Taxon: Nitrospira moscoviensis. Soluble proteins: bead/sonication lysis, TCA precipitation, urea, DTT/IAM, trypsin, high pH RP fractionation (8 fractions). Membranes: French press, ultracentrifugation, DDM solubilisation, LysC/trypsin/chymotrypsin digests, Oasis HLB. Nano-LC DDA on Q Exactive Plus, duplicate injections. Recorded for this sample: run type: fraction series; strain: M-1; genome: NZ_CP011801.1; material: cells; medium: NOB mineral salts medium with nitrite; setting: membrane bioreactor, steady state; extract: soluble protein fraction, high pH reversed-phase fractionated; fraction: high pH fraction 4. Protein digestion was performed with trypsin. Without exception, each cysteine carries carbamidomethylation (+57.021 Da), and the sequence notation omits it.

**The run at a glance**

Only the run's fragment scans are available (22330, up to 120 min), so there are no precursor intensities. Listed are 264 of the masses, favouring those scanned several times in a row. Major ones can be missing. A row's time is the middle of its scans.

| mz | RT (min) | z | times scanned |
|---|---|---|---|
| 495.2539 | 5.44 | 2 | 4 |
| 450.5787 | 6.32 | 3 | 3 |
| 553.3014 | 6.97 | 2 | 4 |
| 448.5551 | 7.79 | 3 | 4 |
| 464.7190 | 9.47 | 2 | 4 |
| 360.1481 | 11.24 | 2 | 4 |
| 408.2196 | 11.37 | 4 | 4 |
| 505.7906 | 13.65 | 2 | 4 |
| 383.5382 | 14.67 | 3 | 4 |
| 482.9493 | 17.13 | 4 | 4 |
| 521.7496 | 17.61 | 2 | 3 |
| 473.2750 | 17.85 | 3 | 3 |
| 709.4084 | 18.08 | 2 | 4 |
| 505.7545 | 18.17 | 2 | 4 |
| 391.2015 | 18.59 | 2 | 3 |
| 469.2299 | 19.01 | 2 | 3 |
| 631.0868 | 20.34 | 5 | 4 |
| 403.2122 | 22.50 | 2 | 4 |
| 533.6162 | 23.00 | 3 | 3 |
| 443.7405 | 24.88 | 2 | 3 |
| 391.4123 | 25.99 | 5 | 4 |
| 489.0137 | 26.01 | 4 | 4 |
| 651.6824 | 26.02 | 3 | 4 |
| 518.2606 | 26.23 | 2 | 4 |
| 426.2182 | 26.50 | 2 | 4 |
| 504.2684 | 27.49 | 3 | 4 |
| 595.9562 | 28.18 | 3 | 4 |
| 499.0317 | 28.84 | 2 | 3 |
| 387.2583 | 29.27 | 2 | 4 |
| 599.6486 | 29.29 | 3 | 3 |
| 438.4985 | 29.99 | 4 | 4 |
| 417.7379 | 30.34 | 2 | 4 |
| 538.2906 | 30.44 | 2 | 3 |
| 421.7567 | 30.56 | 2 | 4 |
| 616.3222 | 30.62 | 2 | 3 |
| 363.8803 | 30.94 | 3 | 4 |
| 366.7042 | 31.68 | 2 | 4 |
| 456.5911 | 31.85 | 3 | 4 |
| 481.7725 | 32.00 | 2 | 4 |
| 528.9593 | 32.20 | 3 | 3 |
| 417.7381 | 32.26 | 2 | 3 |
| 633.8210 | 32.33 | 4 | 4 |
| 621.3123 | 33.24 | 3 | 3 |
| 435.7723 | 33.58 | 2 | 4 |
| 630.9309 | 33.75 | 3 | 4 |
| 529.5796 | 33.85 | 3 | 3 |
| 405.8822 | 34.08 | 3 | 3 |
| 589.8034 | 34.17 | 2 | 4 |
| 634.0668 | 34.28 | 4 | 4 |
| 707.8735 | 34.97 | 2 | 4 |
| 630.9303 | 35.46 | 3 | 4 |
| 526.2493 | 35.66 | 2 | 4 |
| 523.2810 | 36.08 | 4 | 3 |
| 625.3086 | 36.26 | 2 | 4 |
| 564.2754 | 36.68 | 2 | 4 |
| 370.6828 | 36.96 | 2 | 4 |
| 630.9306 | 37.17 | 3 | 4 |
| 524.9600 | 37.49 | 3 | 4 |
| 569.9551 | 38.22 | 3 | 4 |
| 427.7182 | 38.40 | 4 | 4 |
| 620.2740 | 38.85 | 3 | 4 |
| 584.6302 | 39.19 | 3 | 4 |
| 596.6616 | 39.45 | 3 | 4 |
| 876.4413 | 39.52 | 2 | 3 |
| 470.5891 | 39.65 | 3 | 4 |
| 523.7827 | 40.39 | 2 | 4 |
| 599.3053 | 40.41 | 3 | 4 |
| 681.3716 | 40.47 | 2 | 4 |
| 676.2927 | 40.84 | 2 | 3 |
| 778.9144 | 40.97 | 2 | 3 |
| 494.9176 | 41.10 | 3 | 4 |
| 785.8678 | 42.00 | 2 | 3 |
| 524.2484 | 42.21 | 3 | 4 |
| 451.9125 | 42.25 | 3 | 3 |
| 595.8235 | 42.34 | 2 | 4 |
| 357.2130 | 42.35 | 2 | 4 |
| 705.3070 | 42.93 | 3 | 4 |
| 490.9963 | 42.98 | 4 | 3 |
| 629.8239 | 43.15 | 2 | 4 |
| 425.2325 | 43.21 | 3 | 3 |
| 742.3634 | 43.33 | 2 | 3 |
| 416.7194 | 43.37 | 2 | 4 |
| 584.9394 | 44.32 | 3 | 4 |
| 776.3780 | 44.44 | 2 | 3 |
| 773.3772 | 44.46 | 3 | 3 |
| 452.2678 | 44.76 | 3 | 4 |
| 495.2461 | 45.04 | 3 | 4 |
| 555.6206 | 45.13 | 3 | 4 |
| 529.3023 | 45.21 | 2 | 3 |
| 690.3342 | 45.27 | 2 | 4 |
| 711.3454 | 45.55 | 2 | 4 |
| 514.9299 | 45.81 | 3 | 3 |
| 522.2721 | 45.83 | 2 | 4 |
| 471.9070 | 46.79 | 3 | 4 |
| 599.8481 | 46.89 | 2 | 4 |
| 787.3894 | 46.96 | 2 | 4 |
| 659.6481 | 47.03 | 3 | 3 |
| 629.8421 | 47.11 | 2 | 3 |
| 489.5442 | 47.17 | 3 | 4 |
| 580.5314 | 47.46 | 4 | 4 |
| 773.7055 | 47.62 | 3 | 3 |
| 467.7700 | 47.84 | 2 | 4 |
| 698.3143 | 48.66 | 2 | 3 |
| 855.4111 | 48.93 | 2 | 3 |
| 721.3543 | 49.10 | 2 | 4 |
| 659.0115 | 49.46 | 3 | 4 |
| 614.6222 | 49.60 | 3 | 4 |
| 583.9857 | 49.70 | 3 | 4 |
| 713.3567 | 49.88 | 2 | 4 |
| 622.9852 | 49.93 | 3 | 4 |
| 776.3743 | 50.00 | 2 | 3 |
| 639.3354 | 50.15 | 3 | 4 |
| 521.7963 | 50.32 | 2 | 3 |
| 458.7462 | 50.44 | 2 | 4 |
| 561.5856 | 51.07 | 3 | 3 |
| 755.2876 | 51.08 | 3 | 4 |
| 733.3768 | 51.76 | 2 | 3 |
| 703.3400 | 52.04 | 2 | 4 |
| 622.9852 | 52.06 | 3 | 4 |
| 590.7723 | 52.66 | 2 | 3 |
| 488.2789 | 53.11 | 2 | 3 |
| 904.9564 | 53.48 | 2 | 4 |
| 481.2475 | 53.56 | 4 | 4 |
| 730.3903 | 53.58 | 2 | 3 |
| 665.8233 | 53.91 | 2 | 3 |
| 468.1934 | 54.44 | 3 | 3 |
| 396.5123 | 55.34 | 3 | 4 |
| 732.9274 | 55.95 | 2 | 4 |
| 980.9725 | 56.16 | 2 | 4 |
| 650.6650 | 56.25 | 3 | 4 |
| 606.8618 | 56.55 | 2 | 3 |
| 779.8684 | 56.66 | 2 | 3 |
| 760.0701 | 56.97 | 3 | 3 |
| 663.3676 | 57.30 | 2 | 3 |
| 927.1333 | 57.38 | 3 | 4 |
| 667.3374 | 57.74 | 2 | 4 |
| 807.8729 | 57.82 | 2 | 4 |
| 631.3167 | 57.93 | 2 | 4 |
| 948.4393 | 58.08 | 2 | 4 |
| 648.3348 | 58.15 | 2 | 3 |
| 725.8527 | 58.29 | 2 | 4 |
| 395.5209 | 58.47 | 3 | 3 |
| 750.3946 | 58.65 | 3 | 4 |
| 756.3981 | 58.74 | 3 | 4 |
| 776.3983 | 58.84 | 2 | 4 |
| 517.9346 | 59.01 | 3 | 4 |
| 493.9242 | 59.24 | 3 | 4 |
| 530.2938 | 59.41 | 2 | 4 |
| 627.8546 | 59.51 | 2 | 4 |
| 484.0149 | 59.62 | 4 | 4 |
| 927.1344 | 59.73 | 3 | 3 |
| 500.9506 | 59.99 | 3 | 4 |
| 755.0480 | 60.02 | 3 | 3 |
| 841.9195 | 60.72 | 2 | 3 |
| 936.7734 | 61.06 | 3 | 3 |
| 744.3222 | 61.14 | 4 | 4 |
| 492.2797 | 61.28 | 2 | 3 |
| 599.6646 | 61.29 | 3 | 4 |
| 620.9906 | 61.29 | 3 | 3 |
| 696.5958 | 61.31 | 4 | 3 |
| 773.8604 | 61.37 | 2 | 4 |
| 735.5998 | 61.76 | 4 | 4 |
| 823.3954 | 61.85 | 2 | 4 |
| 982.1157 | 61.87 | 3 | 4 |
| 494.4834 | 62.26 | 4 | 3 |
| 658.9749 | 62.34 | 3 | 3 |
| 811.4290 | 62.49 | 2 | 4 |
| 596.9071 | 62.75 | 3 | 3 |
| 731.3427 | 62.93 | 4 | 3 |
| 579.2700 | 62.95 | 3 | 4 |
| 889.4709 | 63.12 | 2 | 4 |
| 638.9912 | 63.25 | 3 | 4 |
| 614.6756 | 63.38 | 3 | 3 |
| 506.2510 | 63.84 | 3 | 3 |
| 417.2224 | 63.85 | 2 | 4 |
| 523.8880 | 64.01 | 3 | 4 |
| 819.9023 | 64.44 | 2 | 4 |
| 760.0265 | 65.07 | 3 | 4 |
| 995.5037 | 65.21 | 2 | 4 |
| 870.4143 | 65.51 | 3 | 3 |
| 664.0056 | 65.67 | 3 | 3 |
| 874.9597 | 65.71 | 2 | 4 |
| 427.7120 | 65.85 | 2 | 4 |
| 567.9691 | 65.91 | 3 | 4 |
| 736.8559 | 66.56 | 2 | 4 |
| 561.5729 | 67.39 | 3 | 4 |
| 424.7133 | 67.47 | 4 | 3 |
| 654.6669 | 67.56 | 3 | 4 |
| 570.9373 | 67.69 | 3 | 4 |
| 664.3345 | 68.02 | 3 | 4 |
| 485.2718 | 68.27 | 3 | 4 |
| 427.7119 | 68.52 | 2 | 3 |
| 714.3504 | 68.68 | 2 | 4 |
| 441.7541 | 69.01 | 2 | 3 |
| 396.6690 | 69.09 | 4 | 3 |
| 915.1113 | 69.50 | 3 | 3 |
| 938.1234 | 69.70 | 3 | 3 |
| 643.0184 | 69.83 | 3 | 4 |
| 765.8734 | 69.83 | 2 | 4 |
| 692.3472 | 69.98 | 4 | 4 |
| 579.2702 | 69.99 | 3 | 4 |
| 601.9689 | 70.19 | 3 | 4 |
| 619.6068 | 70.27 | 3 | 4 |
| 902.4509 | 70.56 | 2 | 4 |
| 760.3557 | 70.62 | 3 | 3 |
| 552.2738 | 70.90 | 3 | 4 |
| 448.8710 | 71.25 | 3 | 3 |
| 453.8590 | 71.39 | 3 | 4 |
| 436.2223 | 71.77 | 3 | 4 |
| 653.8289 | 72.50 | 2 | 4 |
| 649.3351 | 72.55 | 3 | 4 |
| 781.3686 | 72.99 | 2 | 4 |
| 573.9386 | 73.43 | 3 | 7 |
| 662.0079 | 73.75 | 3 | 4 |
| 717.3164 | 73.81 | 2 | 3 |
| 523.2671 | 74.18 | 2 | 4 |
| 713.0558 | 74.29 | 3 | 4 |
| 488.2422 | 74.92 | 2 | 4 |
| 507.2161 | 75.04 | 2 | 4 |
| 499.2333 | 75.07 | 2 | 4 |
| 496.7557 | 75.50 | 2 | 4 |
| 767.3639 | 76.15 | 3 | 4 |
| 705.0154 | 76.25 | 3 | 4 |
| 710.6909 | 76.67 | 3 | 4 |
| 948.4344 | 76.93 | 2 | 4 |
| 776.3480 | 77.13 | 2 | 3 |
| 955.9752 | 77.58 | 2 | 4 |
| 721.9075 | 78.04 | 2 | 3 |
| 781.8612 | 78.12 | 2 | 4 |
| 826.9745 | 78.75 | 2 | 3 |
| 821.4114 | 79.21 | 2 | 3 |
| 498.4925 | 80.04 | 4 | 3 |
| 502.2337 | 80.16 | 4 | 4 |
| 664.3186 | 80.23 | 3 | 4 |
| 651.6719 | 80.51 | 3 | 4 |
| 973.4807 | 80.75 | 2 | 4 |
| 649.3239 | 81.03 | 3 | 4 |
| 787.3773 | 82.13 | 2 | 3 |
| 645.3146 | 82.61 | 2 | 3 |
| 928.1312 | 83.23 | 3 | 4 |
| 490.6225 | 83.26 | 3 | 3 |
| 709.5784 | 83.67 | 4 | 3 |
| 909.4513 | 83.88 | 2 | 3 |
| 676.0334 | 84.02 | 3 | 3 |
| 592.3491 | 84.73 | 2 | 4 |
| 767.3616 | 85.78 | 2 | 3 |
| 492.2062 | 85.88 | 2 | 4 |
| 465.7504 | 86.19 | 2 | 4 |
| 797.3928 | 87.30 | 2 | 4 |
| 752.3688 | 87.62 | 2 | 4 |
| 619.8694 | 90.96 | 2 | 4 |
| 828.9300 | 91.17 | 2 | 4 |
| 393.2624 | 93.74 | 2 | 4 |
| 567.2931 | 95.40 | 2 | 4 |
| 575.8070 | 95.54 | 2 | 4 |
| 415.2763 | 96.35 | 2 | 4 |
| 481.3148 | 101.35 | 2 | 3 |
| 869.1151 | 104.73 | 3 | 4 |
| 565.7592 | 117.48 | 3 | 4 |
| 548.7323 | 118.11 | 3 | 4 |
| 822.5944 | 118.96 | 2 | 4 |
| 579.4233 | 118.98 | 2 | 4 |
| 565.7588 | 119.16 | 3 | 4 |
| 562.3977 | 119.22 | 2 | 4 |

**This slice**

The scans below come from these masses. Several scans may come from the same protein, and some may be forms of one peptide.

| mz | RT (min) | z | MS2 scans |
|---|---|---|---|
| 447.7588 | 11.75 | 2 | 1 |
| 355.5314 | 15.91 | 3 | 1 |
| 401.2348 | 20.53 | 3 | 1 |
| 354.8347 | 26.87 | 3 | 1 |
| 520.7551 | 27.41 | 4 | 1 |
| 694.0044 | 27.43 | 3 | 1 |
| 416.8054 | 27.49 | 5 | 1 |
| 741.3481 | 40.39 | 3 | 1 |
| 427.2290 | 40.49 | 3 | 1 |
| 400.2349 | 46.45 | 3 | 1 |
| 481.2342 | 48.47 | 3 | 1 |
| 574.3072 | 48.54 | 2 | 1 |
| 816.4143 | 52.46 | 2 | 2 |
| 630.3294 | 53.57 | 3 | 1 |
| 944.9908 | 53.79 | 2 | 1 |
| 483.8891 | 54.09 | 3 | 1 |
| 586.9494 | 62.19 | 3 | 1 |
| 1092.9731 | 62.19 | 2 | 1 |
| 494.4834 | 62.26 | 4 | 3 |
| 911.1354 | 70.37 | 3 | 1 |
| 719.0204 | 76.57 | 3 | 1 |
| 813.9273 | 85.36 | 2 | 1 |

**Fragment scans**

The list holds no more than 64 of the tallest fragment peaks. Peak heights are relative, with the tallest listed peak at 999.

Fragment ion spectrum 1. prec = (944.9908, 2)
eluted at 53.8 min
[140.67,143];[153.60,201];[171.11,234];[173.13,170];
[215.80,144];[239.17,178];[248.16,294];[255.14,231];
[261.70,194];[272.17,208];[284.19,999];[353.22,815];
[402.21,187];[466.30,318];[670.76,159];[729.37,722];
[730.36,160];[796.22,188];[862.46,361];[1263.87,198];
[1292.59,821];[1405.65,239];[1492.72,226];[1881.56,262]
Putative IDs: {"IGLLSIGEEDSKGNEVTK": 0.90}
Protein: Phosphate acyltransferase (plsX, A0A0K2G901)
Labelled peaks: 171.11 is b2+, 248.16 is y2+, 284.19 is b3+, 466.30 is b5-H2O+, 862.46 is y8+, 1292.59 is y12+, 1492.72 is y14+

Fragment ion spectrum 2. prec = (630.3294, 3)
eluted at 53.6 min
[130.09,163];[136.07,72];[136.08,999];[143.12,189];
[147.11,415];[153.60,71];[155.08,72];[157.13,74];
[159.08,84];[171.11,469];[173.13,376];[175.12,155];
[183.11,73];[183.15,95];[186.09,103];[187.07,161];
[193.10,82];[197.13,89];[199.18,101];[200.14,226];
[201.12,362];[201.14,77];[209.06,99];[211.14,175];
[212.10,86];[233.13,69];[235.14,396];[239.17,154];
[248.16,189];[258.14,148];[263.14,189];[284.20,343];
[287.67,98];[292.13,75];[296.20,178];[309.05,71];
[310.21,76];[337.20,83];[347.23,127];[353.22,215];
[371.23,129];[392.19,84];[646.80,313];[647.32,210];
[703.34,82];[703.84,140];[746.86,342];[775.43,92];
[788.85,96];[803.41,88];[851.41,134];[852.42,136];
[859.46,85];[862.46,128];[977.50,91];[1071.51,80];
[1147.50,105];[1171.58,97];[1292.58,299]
The same neutral mass as scan 1, in a different charge state and at about the same time. Shared peaks include scan 1's b2+, b3+, y2+, y8+ and y12+.
Putative IDs: {"IGLLSIGEEDSKGNEVTK": 0.99}
Protein: Phosphate acyltransferase (plsX, A0A0K2G901)
Labelled peaks: 130.09 is y1-NH3+, 143.12 is a2+, 147.11 is y1+, 171.11 is b2+, 248.16 is y2+, 258.14 is internal SIG, 284.20 is b3+, 347.23 is y3+, 371.23 is internal GLLS, 646.80 is y12++, 703.34 is y13++, 746.86 is y14++, 775.43 is y7+, 862.46 is y8+, 1292.58 is y12+

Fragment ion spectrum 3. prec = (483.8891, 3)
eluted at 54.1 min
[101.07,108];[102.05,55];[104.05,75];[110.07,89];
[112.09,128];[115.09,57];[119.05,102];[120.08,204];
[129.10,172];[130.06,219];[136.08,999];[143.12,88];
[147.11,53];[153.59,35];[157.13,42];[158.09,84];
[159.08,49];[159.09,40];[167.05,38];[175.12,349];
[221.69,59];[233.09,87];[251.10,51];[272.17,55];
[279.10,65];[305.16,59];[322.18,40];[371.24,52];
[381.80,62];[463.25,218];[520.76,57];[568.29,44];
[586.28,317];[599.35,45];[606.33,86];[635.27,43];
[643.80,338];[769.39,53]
Putative IDs: {"YDMDRYGAGVFR": 0.99}
Protein: NADH-quinone oxidoreductase subunit B (nuoB, A0A0K2G6K9)
Labelled peaks: 104.05 is immonium M, 112.09 is immonium R-NH3, 120.08 is immonium F, 136.08 is immonium Y, 158.09 is y1-NH3+, 175.12 is y1+, 251.10 is a2+, 279.10 is b2+, 305.16 is y2-NH3+, 322.18 is y2+, 463.25 is y8++, 520.76 is y9++, 586.28 is y10++, 606.33 is y6+, 643.80 is y11++, 769.39 is y7+

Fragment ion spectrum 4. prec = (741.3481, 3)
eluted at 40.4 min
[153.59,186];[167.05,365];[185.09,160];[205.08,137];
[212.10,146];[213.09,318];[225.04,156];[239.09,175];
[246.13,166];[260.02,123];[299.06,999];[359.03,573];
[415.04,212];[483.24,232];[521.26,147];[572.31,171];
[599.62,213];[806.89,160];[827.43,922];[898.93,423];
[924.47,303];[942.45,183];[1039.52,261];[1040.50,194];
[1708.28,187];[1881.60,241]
Putative IDs: {"AAAPDPSWSGDKPDPGTSAAPAR": 0.90}
Protein: Putative 37.6 kDa protein in cld 5'region (NITMOv2_4523, A0A0K2GJV1)
Labelled peaks: 572.31 is y6+, 806.89 is y16++, 827.43 is y9+, 898.93 is y18++, 924.47 is y10-H2O+, 942.45 is y10+, 1039.52 is y11+, 1040.50 is y21++

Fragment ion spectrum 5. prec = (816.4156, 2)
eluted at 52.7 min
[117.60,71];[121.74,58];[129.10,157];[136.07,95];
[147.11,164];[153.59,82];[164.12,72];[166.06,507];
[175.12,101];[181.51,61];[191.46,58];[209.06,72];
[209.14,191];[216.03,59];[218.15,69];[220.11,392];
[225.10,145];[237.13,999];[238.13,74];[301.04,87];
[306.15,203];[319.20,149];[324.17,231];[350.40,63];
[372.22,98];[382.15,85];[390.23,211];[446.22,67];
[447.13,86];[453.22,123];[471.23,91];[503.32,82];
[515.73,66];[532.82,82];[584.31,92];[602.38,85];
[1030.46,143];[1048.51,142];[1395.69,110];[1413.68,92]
Putative IDs: {"VHSFISDEDVIATAK": 0.99}
Protein: Cobalt-precorrin-8X methylmutase (cbiC, A0A0K2GAX8)
Labelled peaks: 129.10 is y1-H2O+, 147.11 is y1+, 209.14 is a2+, 218.15 is y2+, 225.10 is internal HS, 237.13 is b2+, 306.15 is b3-H2O+, 319.20 is y3+, 324.17 is b3+, 372.22 is y4-H2O+, 390.23 is y4+, 447.13 is internal SDED, 453.22 is b4-H2O+, 471.23 is b4+, 503.32 is y5+, 515.73 is b9++, 584.31 is b5+, 602.38 is y6+, 1030.46 is b9+, 1048.51 is y10+, 1395.69 is y13+

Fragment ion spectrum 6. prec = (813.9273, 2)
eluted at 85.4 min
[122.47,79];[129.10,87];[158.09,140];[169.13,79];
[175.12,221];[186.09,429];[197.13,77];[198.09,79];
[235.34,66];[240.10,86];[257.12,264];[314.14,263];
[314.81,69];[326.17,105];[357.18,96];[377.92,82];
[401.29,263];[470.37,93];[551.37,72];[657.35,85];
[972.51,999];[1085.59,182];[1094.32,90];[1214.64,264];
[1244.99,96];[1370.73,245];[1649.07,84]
Putative IDs: {"NAAGVELPVEMDLIR": 0.99}
Protein: histidine kinase (NITMOv2_3631, A0A0K2GGD8)
Labelled peaks: 158.09 is a2+, 169.13 is internal PV-CO, 175.12 is y1+, 186.09 is b2+, 197.13 is internal PV, 240.10 is b3-NH3+, 257.12 is b3+, 314.14 is b4+, 326.17 is internal PVE, 357.18 is internal AGVE, 401.29 is y3+, 972.51 is y8+, 1085.59 is y9+, 1214.64 is y10+, 1370.73 is y12+

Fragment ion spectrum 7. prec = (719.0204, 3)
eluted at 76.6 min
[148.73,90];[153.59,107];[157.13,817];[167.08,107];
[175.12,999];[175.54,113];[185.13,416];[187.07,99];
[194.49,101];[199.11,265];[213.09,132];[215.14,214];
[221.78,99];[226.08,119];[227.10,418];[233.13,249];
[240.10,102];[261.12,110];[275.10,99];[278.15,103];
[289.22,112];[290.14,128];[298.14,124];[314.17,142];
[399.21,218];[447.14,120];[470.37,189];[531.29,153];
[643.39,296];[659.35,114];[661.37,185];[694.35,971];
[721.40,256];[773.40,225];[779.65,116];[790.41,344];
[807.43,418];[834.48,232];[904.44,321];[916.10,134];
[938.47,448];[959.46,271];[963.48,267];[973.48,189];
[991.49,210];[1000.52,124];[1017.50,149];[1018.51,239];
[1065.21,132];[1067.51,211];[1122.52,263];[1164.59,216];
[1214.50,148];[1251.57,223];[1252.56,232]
Putative IDs: {"YRDLIENSPEMIYQLDR": 0.99}
Protein: histidine kinase (NITMOv2_3631, A0A0K2GGD8)
Labelled peaks: 175.12 is y1+, 290.14 is y2+, 531.29 is y4+, 661.37 is b5+, 694.35 is y5+, 790.41 is b6+, 807.43 is y6+, 904.44 is b7+, 938.47 is y7+, 963.48 is a8+, 973.48 is b8-H2O+, 991.49 is b8+, 1067.51 is y8+, 1164.59 is y9+

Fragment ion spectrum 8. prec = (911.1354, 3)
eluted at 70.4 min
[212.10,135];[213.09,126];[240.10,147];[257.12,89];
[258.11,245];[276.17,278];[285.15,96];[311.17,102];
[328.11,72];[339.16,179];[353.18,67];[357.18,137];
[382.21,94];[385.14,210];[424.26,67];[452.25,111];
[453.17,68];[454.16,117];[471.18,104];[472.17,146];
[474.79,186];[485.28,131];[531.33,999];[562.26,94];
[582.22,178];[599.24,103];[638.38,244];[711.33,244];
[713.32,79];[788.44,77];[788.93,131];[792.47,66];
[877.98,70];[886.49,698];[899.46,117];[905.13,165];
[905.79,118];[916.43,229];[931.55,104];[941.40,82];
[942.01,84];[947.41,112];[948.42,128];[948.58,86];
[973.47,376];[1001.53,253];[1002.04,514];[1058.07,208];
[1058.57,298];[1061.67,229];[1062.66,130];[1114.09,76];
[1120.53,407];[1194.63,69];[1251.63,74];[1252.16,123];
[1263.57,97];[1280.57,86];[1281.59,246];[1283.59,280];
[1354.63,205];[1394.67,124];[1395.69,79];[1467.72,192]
Putative IDs: {"QTDGSQLTEPVGQDVDLPPLRPVGGR": 0.90}
Protein: Lipoprotein (NITMOv2_0403, A0A0K2G7I6)
Labelled peaks: 212.10 is b2-H2O+, 213.09 is b2-NH3+, 285.15 is internal VGQ, 311.17 is internal PVGG, 328.11 is b3-NH3+, 382.21 is internal PVGQ, 385.14 is b4-NH3+, 471.18 is b5-H2O+, 472.17 is b5-NH3+, 474.79 is y9++, 485.28 is y5+, 531.33 is y10++, 599.24 is b6-H2O+, 638.38 is y12++, 713.32 is b7-NH3+, 788.44 is y15++, 877.98 is y17-NH3++, 886.49 is y17++, 905.13 is prec-H2O+++, 931.55 is y9-NH3+, 942.01 is y18-H2O++, 948.58 is y9+, 1001.53 is y19++, 1002.04 is y19++ M+1, 1058.07 is y20++, 1058.57 is y20++ M+1, 1061.67 is y10+, 1251.63 is y24++

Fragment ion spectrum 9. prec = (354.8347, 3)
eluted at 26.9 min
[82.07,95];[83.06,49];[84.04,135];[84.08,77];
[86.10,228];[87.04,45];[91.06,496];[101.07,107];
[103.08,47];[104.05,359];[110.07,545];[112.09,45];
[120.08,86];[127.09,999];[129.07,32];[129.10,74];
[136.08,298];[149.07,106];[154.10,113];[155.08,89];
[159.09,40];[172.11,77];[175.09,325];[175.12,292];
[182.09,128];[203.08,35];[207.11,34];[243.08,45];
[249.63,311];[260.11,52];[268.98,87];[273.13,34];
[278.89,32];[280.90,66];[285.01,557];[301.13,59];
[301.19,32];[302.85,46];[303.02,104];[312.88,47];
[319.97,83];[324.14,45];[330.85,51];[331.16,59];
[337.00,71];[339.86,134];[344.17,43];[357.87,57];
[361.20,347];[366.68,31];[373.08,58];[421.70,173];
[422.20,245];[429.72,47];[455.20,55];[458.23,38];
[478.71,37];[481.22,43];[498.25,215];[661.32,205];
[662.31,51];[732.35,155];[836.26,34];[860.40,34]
Putative IDs: {"AMQAYHWR": 0.99}
Protein: Sigma-54 dependent transcriptional regulator (NITMOv2_0015, A0A0K2G6I8)
Labelled peaks: 84.04 is immonium Q-NH3, 101.07 is immonium Q, 104.05 is immonium M, 110.07 is immonium H, 112.09 is immonium R-NH3, 136.08 is immonium Y, 159.09 is immonium W, 175.09 is a2+, 175.12 is y1+, 203.08 is b2+, 249.63 is y3++, 260.11 is internal MQ, 273.13 is internal YH-CO, 301.13 is internal YH, 324.14 is internal HW, 331.16 is y4++, 344.17 is y2-NH3+, 361.20 is y2+, 366.68 is y5++, 422.20 is y6-NH3++, 481.22 is y3-NH3+, 498.25 is y3+, 661.32 is y4+, 732.35 is y5+

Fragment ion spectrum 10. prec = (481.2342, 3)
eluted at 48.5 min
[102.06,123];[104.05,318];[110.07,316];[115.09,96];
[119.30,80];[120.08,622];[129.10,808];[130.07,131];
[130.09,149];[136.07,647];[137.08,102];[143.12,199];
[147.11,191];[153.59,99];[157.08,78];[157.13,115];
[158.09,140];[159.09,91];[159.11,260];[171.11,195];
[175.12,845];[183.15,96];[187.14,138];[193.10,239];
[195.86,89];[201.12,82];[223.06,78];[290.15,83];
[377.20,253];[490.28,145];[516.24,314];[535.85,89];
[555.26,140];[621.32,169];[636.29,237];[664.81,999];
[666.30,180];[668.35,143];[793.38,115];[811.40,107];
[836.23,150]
Putative IDs: {"LGYSRDEMLAMR": 0.99}
Protein: histidine kinase (NITMOv2_3631, A0A0K2GGD8)
Labelled peaks: 102.06 is immonium E, 104.05 is immonium M, 136.07 is immonium Y, 137.08 is immonium Y M+1, 143.12 is a2+, 158.09 is y1-NH3+, 171.11 is b2+, 175.12 is y1+, 377.20 is y3+, 490.28 is y4+, 621.32 is y5+, 636.29 is y10++, 664.81 is y11++

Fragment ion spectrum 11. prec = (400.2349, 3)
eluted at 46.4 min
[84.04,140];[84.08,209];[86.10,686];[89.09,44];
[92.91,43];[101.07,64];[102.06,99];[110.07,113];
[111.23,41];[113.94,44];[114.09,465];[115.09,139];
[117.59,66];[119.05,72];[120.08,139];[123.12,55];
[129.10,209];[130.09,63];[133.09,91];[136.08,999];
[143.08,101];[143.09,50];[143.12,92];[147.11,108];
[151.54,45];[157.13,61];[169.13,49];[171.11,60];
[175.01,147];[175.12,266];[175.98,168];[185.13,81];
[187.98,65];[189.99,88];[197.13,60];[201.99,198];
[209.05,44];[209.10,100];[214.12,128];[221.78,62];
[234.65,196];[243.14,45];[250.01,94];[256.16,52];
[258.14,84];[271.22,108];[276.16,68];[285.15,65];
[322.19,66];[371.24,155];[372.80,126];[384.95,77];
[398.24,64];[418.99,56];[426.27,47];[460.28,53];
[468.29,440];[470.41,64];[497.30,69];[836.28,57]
Putative IDs: {"AAAVLAAYPPVR": 0.99}
Protein: Uncharacterized protein (NITMOv2_3179, A0A0K2GF44)
Labelled peaks: 86.10 is immonium L/I, 115.09 is a2+, 136.08 is immonium Y, 143.08 is b2+, 143.12 is internal AV-CO, 157.13 is internal LA-CO, 169.13 is internal PV-CO, 171.11 is internal AV, 175.12 is y1+, 185.13 is internal LA, 197.13 is internal PV, 214.12 is b3+, 234.65 is y4++, 256.16 is internal LAA, 371.24 is y3+, 426.27 is b5+, 468.29 is y4+, 497.30 is b6+

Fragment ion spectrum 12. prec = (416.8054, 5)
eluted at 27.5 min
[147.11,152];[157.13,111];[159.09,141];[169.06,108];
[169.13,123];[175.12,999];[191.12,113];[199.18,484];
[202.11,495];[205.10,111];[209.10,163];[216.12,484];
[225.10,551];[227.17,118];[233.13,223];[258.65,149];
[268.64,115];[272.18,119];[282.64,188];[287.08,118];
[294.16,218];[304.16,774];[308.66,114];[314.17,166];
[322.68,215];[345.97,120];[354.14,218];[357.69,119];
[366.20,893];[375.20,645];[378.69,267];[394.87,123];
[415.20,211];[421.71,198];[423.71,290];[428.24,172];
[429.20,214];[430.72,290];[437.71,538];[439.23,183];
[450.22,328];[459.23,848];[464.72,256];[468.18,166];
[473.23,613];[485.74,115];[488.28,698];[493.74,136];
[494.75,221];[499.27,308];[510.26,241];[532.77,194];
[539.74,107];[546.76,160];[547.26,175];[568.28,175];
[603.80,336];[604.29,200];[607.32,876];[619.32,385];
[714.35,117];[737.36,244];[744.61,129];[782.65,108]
Putative IDs: {"SHENLK[Formyl]HAFAGESQANRR": 0.90}
Protein: Rubrerythrin (rbr, A0A0K2GJA4)
Labelled peaks: 175.12 is y1+, 209.10 is internal HA, 225.10 is b2+, 258.65 is y4++, 294.16 is internal K[Formyl]H, 314.17 is y5-NH3++, 322.68 is y5++, 354.14 is b3+, 357.69 is y6-NH3++, 366.20 is y6++, 421.71 is y7-H2O++, 428.24 is y3-NH3+, 429.20 is b7-NH3++, 430.72 is y7++, 437.71 is b7++, 450.22 is y8-H2O++, 459.23 is y8++, 464.72 is b8-NH3++, 468.18 is b4+, 473.23 is b8++, 485.74 is y9-H2O++, 494.75 is y9++, 499.27 is y4-NH3+, 546.76 is b9++, 568.28 is y10++, 603.80 is y11++, 737.36 is b6+

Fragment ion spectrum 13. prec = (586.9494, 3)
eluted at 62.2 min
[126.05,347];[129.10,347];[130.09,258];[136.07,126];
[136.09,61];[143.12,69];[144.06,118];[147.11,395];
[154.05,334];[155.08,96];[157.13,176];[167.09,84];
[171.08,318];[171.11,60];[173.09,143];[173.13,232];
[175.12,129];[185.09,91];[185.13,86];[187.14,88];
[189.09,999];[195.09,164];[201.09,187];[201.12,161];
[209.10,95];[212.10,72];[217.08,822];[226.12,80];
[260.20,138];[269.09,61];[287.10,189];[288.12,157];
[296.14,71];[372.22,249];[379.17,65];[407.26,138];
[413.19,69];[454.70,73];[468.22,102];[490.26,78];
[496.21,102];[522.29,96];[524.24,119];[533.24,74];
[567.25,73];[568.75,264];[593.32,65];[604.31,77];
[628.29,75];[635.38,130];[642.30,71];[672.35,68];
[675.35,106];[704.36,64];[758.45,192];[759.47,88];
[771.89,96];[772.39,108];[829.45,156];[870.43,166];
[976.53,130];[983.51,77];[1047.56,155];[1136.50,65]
Putative IDs: {"SEAETGHAFGHLDFLK": 0.99}
Protein: Rubrerythrin (rbr, A0A0K2GJA4)
Labelled peaks: 129.10 is y1-H2O+, 130.09 is y1-NH3+, 147.11 is y1+, 189.09 is a2+, 217.08 is b2+, 260.20 is y2+, 288.12 is b3+, 296.14 is internal TGH, 407.26 is y3+, 413.19 is internal GHAF, 522.29 is y4+, 635.38 is y5+, 771.89 is y14++, 772.39 is y14++ M+1, 829.45 is y7+, 976.53 is y8+, 1047.56 is y9+

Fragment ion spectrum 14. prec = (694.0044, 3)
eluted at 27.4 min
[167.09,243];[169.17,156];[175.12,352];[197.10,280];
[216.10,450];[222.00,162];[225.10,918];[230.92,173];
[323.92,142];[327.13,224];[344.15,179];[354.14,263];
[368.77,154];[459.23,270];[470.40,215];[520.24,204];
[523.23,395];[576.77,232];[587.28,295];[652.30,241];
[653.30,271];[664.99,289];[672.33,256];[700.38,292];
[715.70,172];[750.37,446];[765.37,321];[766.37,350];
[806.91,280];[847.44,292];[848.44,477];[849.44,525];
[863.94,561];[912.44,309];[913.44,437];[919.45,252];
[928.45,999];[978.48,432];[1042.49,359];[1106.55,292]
Putative IDs: {"SHENLK[Formyl]HAFAGESQANRR": 0.40}
Protein: Rubrerythrin (rbr, A0A0K2GJA4), if the peptide is right
Labelled peaks: 175.12 is y1+, 197.10 is a2+, 225.10 is b2+, 354.14 is b3+, 459.23 is y8++, 664.99 is y17+++, 672.33 is y12++, 750.37 is y13++, 806.91 is y14++, 863.94 is y15++, 919.45 is y16-H2O++, 928.45 is y16++

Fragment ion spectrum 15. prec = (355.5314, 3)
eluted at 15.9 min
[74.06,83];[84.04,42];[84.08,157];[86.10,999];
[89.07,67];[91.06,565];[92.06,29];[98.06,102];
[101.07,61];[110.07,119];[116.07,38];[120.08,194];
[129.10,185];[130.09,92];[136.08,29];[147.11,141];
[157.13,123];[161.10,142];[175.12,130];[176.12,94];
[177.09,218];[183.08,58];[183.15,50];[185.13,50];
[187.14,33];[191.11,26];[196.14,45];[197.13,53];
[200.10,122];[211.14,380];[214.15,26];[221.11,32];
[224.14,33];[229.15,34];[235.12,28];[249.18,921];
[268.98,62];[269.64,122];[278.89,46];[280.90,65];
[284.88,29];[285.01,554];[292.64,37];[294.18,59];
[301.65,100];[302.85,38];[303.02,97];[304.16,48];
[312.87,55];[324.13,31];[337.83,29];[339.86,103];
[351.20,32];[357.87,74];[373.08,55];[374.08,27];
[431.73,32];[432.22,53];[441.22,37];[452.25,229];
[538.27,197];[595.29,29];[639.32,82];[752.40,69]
Putative IDs: {"LAQLTPHER": 0.99}
Protein: Putative 37.6 kDa protein in cld 5'region (NITMOv2_4523, A0A0K2GJV1)
Labelled peaks: 74.06 is immonium T, 84.04 is immonium E-H2O, 86.10 is immonium L/I, 101.07 is immonium Q, 110.07 is immonium H, 157.13 is a2+, 175.12 is y1+, 185.13 is b2+, 221.11 is y3++, 269.64 is y4++, 304.16 is y2+, 431.73 is y7-H2O++, 432.22 is y7-NH3++, 441.22 is y3+, 538.27 is y4+, 639.32 is y5+, 752.40 is y6+

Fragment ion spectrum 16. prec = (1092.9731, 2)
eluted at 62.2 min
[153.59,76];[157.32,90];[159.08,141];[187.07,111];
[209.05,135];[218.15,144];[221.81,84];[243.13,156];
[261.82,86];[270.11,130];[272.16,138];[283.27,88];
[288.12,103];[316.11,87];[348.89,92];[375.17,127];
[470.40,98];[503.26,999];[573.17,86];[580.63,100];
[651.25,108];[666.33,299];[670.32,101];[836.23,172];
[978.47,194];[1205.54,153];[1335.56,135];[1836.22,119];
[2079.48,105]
Putative IDs: {"SAIEGETYEYTQM[Oxidation]YPGMAK": 0.90}
Protein: Rubrerythrin (rbr, A0A0K2GJA4)
Labelled peaks: 159.08 is b2+, 187.07 is internal EG, 218.15 is y2+, 243.13 is internal IE, 270.11 is internal GET-H2O, 272.16 is b3+, 288.12 is internal GET, 503.26 is y5+, 666.33 is y6+, 978.47 is y9-CH4SO+, 1205.54 is y10+

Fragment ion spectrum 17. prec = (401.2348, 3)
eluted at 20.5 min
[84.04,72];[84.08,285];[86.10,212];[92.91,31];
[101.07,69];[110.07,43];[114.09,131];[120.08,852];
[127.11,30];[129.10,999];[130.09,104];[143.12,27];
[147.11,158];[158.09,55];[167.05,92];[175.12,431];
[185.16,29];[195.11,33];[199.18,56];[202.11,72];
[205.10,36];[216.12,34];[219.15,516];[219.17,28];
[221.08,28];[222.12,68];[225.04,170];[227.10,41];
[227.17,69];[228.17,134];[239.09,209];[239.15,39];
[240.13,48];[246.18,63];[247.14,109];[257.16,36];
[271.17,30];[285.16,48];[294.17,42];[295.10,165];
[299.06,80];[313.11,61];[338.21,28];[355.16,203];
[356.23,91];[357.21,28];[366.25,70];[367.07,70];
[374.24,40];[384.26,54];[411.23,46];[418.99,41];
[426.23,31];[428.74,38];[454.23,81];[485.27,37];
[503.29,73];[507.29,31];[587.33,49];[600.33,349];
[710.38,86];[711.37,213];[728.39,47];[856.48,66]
Putative IDs: {"VFVKQPEQVK": 0.99}
Protein: NADH-quinone oxidoreductase subunit B (nuoB, A0A0K2G6K9)
Labelled peaks: 84.04 is immonium E-H2O, 84.08 is immonium K-NH3, 101.07 is immonium Q, 120.08 is immonium F, 129.10 is y1-H2O+, 130.09 is y1-NH3+, 147.11 is y1+, 219.15 is a2+, 228.17 is y2-H2O+, 246.18 is y2+, 247.14 is b2+, 355.16 is internal QPE, 356.23 is y3-H2O+, 357.21 is y3-NH3+, 374.24 is y3+, 428.74 is y7++, 454.23 is internal PEQV, 485.27 is y4-H2O+, 503.29 is internal FVKQ, 600.33 is y5+, 710.38 is y6-H2O+, 711.37 is y6-NH3+, 728.39 is y6+, 856.48 is y7+

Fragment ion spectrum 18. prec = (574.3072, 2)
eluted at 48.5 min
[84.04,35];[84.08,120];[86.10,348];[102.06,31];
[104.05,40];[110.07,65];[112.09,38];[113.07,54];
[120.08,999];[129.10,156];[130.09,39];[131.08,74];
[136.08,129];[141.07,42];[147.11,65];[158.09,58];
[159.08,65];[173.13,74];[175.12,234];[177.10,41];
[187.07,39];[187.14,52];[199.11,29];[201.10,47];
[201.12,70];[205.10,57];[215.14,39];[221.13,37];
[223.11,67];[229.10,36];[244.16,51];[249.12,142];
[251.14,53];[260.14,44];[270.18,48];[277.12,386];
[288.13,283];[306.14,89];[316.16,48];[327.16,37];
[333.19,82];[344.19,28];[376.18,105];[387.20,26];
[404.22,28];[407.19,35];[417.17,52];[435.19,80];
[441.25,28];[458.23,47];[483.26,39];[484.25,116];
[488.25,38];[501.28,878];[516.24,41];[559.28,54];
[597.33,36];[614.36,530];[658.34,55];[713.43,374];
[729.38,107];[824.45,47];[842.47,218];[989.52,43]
Putative IDs: {"GTFEVLPTGAR": 0.99}
Protein: Putative Acyltransferase (NITMOv2_0358, A0A0K2G7E9)
Labelled peaks: 84.04 is immonium E-H2O, 86.10 is immonium L/I, 102.06 is immonium E, 112.09 is immonium R-NH3, 120.08 is immonium F, 131.08 is a2+, 141.07 is b2-H2O+, 158.09 is y1-NH3+, 159.08 is b2+, 175.12 is y1+, 199.11 is internal PT, 221.13 is internal TF-CO, 249.12 is internal TF, 251.14 is y5++, 277.12 is internal FE, 288.13 is b3-H2O+, 306.14 is b3+, 327.16 is internal PTGA, 376.18 is internal FEV, 387.20 is y4-NH3+, 404.22 is y4+, 407.19 is a4+, 417.17 is b4-H2O+, 435.19 is b4+, 483.26 is y5-H2O+, 484.25 is y5-NH3+, 501.28 is y5+, 516.24 is b5-H2O+, 597.33 is y6-NH3+, 614.36 is y6+, 713.43 is y7+, 842.47 is y8+

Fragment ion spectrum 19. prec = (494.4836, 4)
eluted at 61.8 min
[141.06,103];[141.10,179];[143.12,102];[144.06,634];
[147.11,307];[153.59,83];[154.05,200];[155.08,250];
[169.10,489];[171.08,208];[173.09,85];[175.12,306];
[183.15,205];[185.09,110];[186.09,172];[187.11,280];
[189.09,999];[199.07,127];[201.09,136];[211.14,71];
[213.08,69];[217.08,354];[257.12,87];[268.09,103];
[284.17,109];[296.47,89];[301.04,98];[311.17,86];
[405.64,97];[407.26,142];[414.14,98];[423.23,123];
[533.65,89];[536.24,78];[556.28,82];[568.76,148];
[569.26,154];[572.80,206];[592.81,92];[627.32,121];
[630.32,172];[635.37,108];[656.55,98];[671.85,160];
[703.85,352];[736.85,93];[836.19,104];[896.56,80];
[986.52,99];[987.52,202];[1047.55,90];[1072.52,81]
Relative to scan 13, this peptide measures about 216.08 Da heavier. The peaks in common include that scan's y1+, y3+, y5+ and y9+.
Putative IDs: {"DTSEAETGHAFGHLDFLK": 0.90}
Protein: Rubrerythrin (rbr, A0A0K2GJA4)
Labelled peaks: 147.11 is y1+, 189.09 is a2+, 199.07 is b2-H2O+, 217.08 is b2+, 407.26 is y3+, 592.81 is y10++, 635.37 is y5+, 671.85 is y12++, 1047.55 is y9+

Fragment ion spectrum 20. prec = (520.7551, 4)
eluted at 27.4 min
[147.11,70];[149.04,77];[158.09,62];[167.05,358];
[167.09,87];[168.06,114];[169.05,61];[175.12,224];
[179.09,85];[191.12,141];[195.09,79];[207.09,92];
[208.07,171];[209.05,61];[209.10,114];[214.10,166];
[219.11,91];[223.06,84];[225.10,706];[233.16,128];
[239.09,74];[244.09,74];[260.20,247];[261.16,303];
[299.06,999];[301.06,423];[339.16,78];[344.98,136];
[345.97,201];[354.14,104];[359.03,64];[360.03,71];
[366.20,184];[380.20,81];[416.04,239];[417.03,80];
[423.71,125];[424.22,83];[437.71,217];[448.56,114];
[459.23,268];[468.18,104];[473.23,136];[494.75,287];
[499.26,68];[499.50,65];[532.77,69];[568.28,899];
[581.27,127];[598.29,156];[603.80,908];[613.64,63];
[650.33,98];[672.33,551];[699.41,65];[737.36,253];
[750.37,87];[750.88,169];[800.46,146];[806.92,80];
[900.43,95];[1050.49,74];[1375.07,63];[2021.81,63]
Same neutral mass as scan 12, in a different charge state and at about the same time. The peaks in common include scan 12's b7++, b8++, y1+, y6++, y8++, y9++, y10++ and y11++.
Putative IDs: {"SHENLK[Formyl]HAFAGESQANRR": 0.90}
Protein: Rubrerythrin (rbr, A0A0K2GJA4)
Labelled peaks: 158.09 is y1-NH3+, 175.12 is y1+, 191.12 is internal AF-CO, 207.09 is b2-H2O+, 209.10 is internal HA, 219.11 is internal AF, 225.10 is b2+, 244.09 is internal EN, 354.14 is b3+, 366.20 is y6++, 437.71 is b7++, 448.56 is y12+++, 459.23 is y8++, 468.18 is b4+, 473.23 is b8++, 494.75 is y9++, 568.28 is y10++, 581.27 is b5+, 603.80 is y11++, 672.33 is y12++, 737.36 is b6+, 750.37 is y13++, 806.92 is y14++, 900.43 is y8-NH3+

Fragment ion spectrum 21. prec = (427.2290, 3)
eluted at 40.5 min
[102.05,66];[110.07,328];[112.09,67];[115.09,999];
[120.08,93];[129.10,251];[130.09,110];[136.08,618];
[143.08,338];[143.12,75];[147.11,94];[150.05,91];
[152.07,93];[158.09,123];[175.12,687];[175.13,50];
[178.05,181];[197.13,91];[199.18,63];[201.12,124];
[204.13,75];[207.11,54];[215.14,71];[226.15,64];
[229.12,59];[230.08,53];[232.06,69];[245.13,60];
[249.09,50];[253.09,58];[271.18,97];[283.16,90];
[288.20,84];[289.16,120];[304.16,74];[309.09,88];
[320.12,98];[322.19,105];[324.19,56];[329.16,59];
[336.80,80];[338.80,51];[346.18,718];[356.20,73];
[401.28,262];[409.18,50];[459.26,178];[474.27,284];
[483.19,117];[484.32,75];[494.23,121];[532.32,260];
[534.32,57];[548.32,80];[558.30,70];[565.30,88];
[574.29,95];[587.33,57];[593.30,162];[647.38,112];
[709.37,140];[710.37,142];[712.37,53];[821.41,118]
Putative IDs: {"ALHDGVLDIGGGR": 0.99}
Protein: histidine kinase (NITMOv2_3631, A0A0K2GGD8)
Labelled peaks: 110.07 is immonium H, 112.09 is immonium R-NH3, 158.09 is y1-NH3+, 175.12 is y1+, 289.16 is y3+, 322.19 is b3+, 329.16 is y4-NH3+, 346.18 is y4+, 409.18 is internal HDGV, 459.26 is y5+, 494.23 is b5+, 565.30 is a6+, 574.29 is y6+, 593.30 is b6+, 821.41 is b8+

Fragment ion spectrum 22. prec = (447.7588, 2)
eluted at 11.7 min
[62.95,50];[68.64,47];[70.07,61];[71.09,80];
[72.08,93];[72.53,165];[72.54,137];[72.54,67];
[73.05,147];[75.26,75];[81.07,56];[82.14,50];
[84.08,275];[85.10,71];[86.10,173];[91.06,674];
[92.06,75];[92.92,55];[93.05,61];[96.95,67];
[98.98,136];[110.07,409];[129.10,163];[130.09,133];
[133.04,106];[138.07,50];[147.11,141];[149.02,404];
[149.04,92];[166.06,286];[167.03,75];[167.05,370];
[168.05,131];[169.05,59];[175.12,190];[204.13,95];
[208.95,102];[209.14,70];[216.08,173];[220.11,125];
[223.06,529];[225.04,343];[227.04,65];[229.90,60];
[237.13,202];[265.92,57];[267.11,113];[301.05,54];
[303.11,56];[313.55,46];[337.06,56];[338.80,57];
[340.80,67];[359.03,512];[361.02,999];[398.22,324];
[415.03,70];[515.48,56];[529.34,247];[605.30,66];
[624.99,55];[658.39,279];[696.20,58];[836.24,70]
Putative IDs: {"VHELIQR": 0.95}
Protein: Phosphate acyltransferase (plsX, A0A0K2G901)
Labelled peaks: 72.08 is immonium V, 86.10 is immonium L/I, 110.07 is immonium H, 175.12 is y1+, 209.14 is a2+, 237.13 is b2+, 398.22 is y6++, 529.34 is y4+, 658.39 is y5+

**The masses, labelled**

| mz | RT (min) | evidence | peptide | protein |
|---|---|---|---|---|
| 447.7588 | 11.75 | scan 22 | VHELIQR | plsX |
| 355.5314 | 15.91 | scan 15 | LAQLTPHER | Putative 37.6 kDa protein in cld 5'region (A0A0K2GJV1) |
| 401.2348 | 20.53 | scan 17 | VFVKQPEQVK | nuoB |
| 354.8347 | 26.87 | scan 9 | AMQAYHWR | Sigma-54 dependent transcriptional regulator (A0A0K2G6I8) |
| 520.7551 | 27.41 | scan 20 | SHENLK[Formyl]HAFAGESQANRR | rbr |
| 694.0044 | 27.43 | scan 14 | SHENLK[Formyl]HAFAGESQANRR (only a guess) | rbr, if the peptide is right |
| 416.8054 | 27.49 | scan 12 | SHENLK[Formyl]HAFAGESQANRR | rbr |
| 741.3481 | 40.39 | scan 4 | AAAPDPSWSGDKPDPGTSAAPAR | Putative 37.6 kDa protein in cld 5'region (A0A0K2GJV1) |
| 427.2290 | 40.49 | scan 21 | ALHDGVLDIGGGR | histidine kinase (A0A0K2GGD8) |
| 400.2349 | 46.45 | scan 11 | AAAVLAAYPPVR | Uncharacterized protein (A0A0K2GF44) |
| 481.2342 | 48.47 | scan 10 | LGYSRDEMLAMR | histidine kinase (A0A0K2GGD8) |
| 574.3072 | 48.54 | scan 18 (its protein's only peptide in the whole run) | GTFEVLPTGAR | Putative Acyltransferase (A0A0K2G7E9) (rests on one peptide) |
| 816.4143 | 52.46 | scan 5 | VHSFISDEDVIATAK | cbiC |
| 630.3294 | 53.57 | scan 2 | IGLLSIGEEDSKGNEVTK | plsX |
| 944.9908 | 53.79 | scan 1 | IGLLSIGEEDSKGNEVTK | plsX |
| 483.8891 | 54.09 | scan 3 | YDMDRYGAGVFR | nuoB |
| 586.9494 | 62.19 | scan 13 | SEAETGHAFGHLDFLK | rbr |
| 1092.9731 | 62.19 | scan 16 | SAIEGETYEYTQM[Oxidation]YPGMAK | rbr |
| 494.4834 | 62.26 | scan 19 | DTSEAETGHAFGHLDFLK | rbr |
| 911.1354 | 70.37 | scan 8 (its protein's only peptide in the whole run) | QTDGSQLTEPVGQDVDLPPLRPVGGR | Lipoprotein (A0A0K2G7I6) (rests on one peptide) |
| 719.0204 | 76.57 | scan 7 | YRDLIENSPEMIYQLDR | histidine kinase (A0A0K2GGD8) |
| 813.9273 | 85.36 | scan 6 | NAAGVELPVEMDLIR | histidine kinase (A0A0K2GGD8) |

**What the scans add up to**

- Scans 1, 2 and 22: 2 peptides of Phosphate acyltransferase (plsX, A0A0K2G901). These scans cover residues 174-191 and 318-324 of its 339 residues.
- Scans 3 and 17: 2 peptides of NADH-quinone oxidoreductase subunit B (nuoB, A0A0K2G6K9). These scans cover residues 56-67 and 161-170 of its 175 residues.
- Scans 4 and 15: 2 peptides of Putative 37.6 kDa protein in cld 5'region (NITMOv2_4523, A0A0K2GJV1). These scans cover residues 51-59 and 240-262 of its 340 residues.
- Scans 6, 7, 10 and 21: 4 peptides of histidine kinase (NITMOv2_3631, A0A0K2GGD8). These scans cover residues 364-376, 424-440, 455-466 and 646-660 of its 1059 residues.
- Scans 12, 13, 16, 19 and 20: 4 peptides of Rubrerythrin (rbr, A0A0K2GJA4). These scans cover residues 10-27, 49-66 and 86-104 of its 141 residues. Scan 14 may belong here too.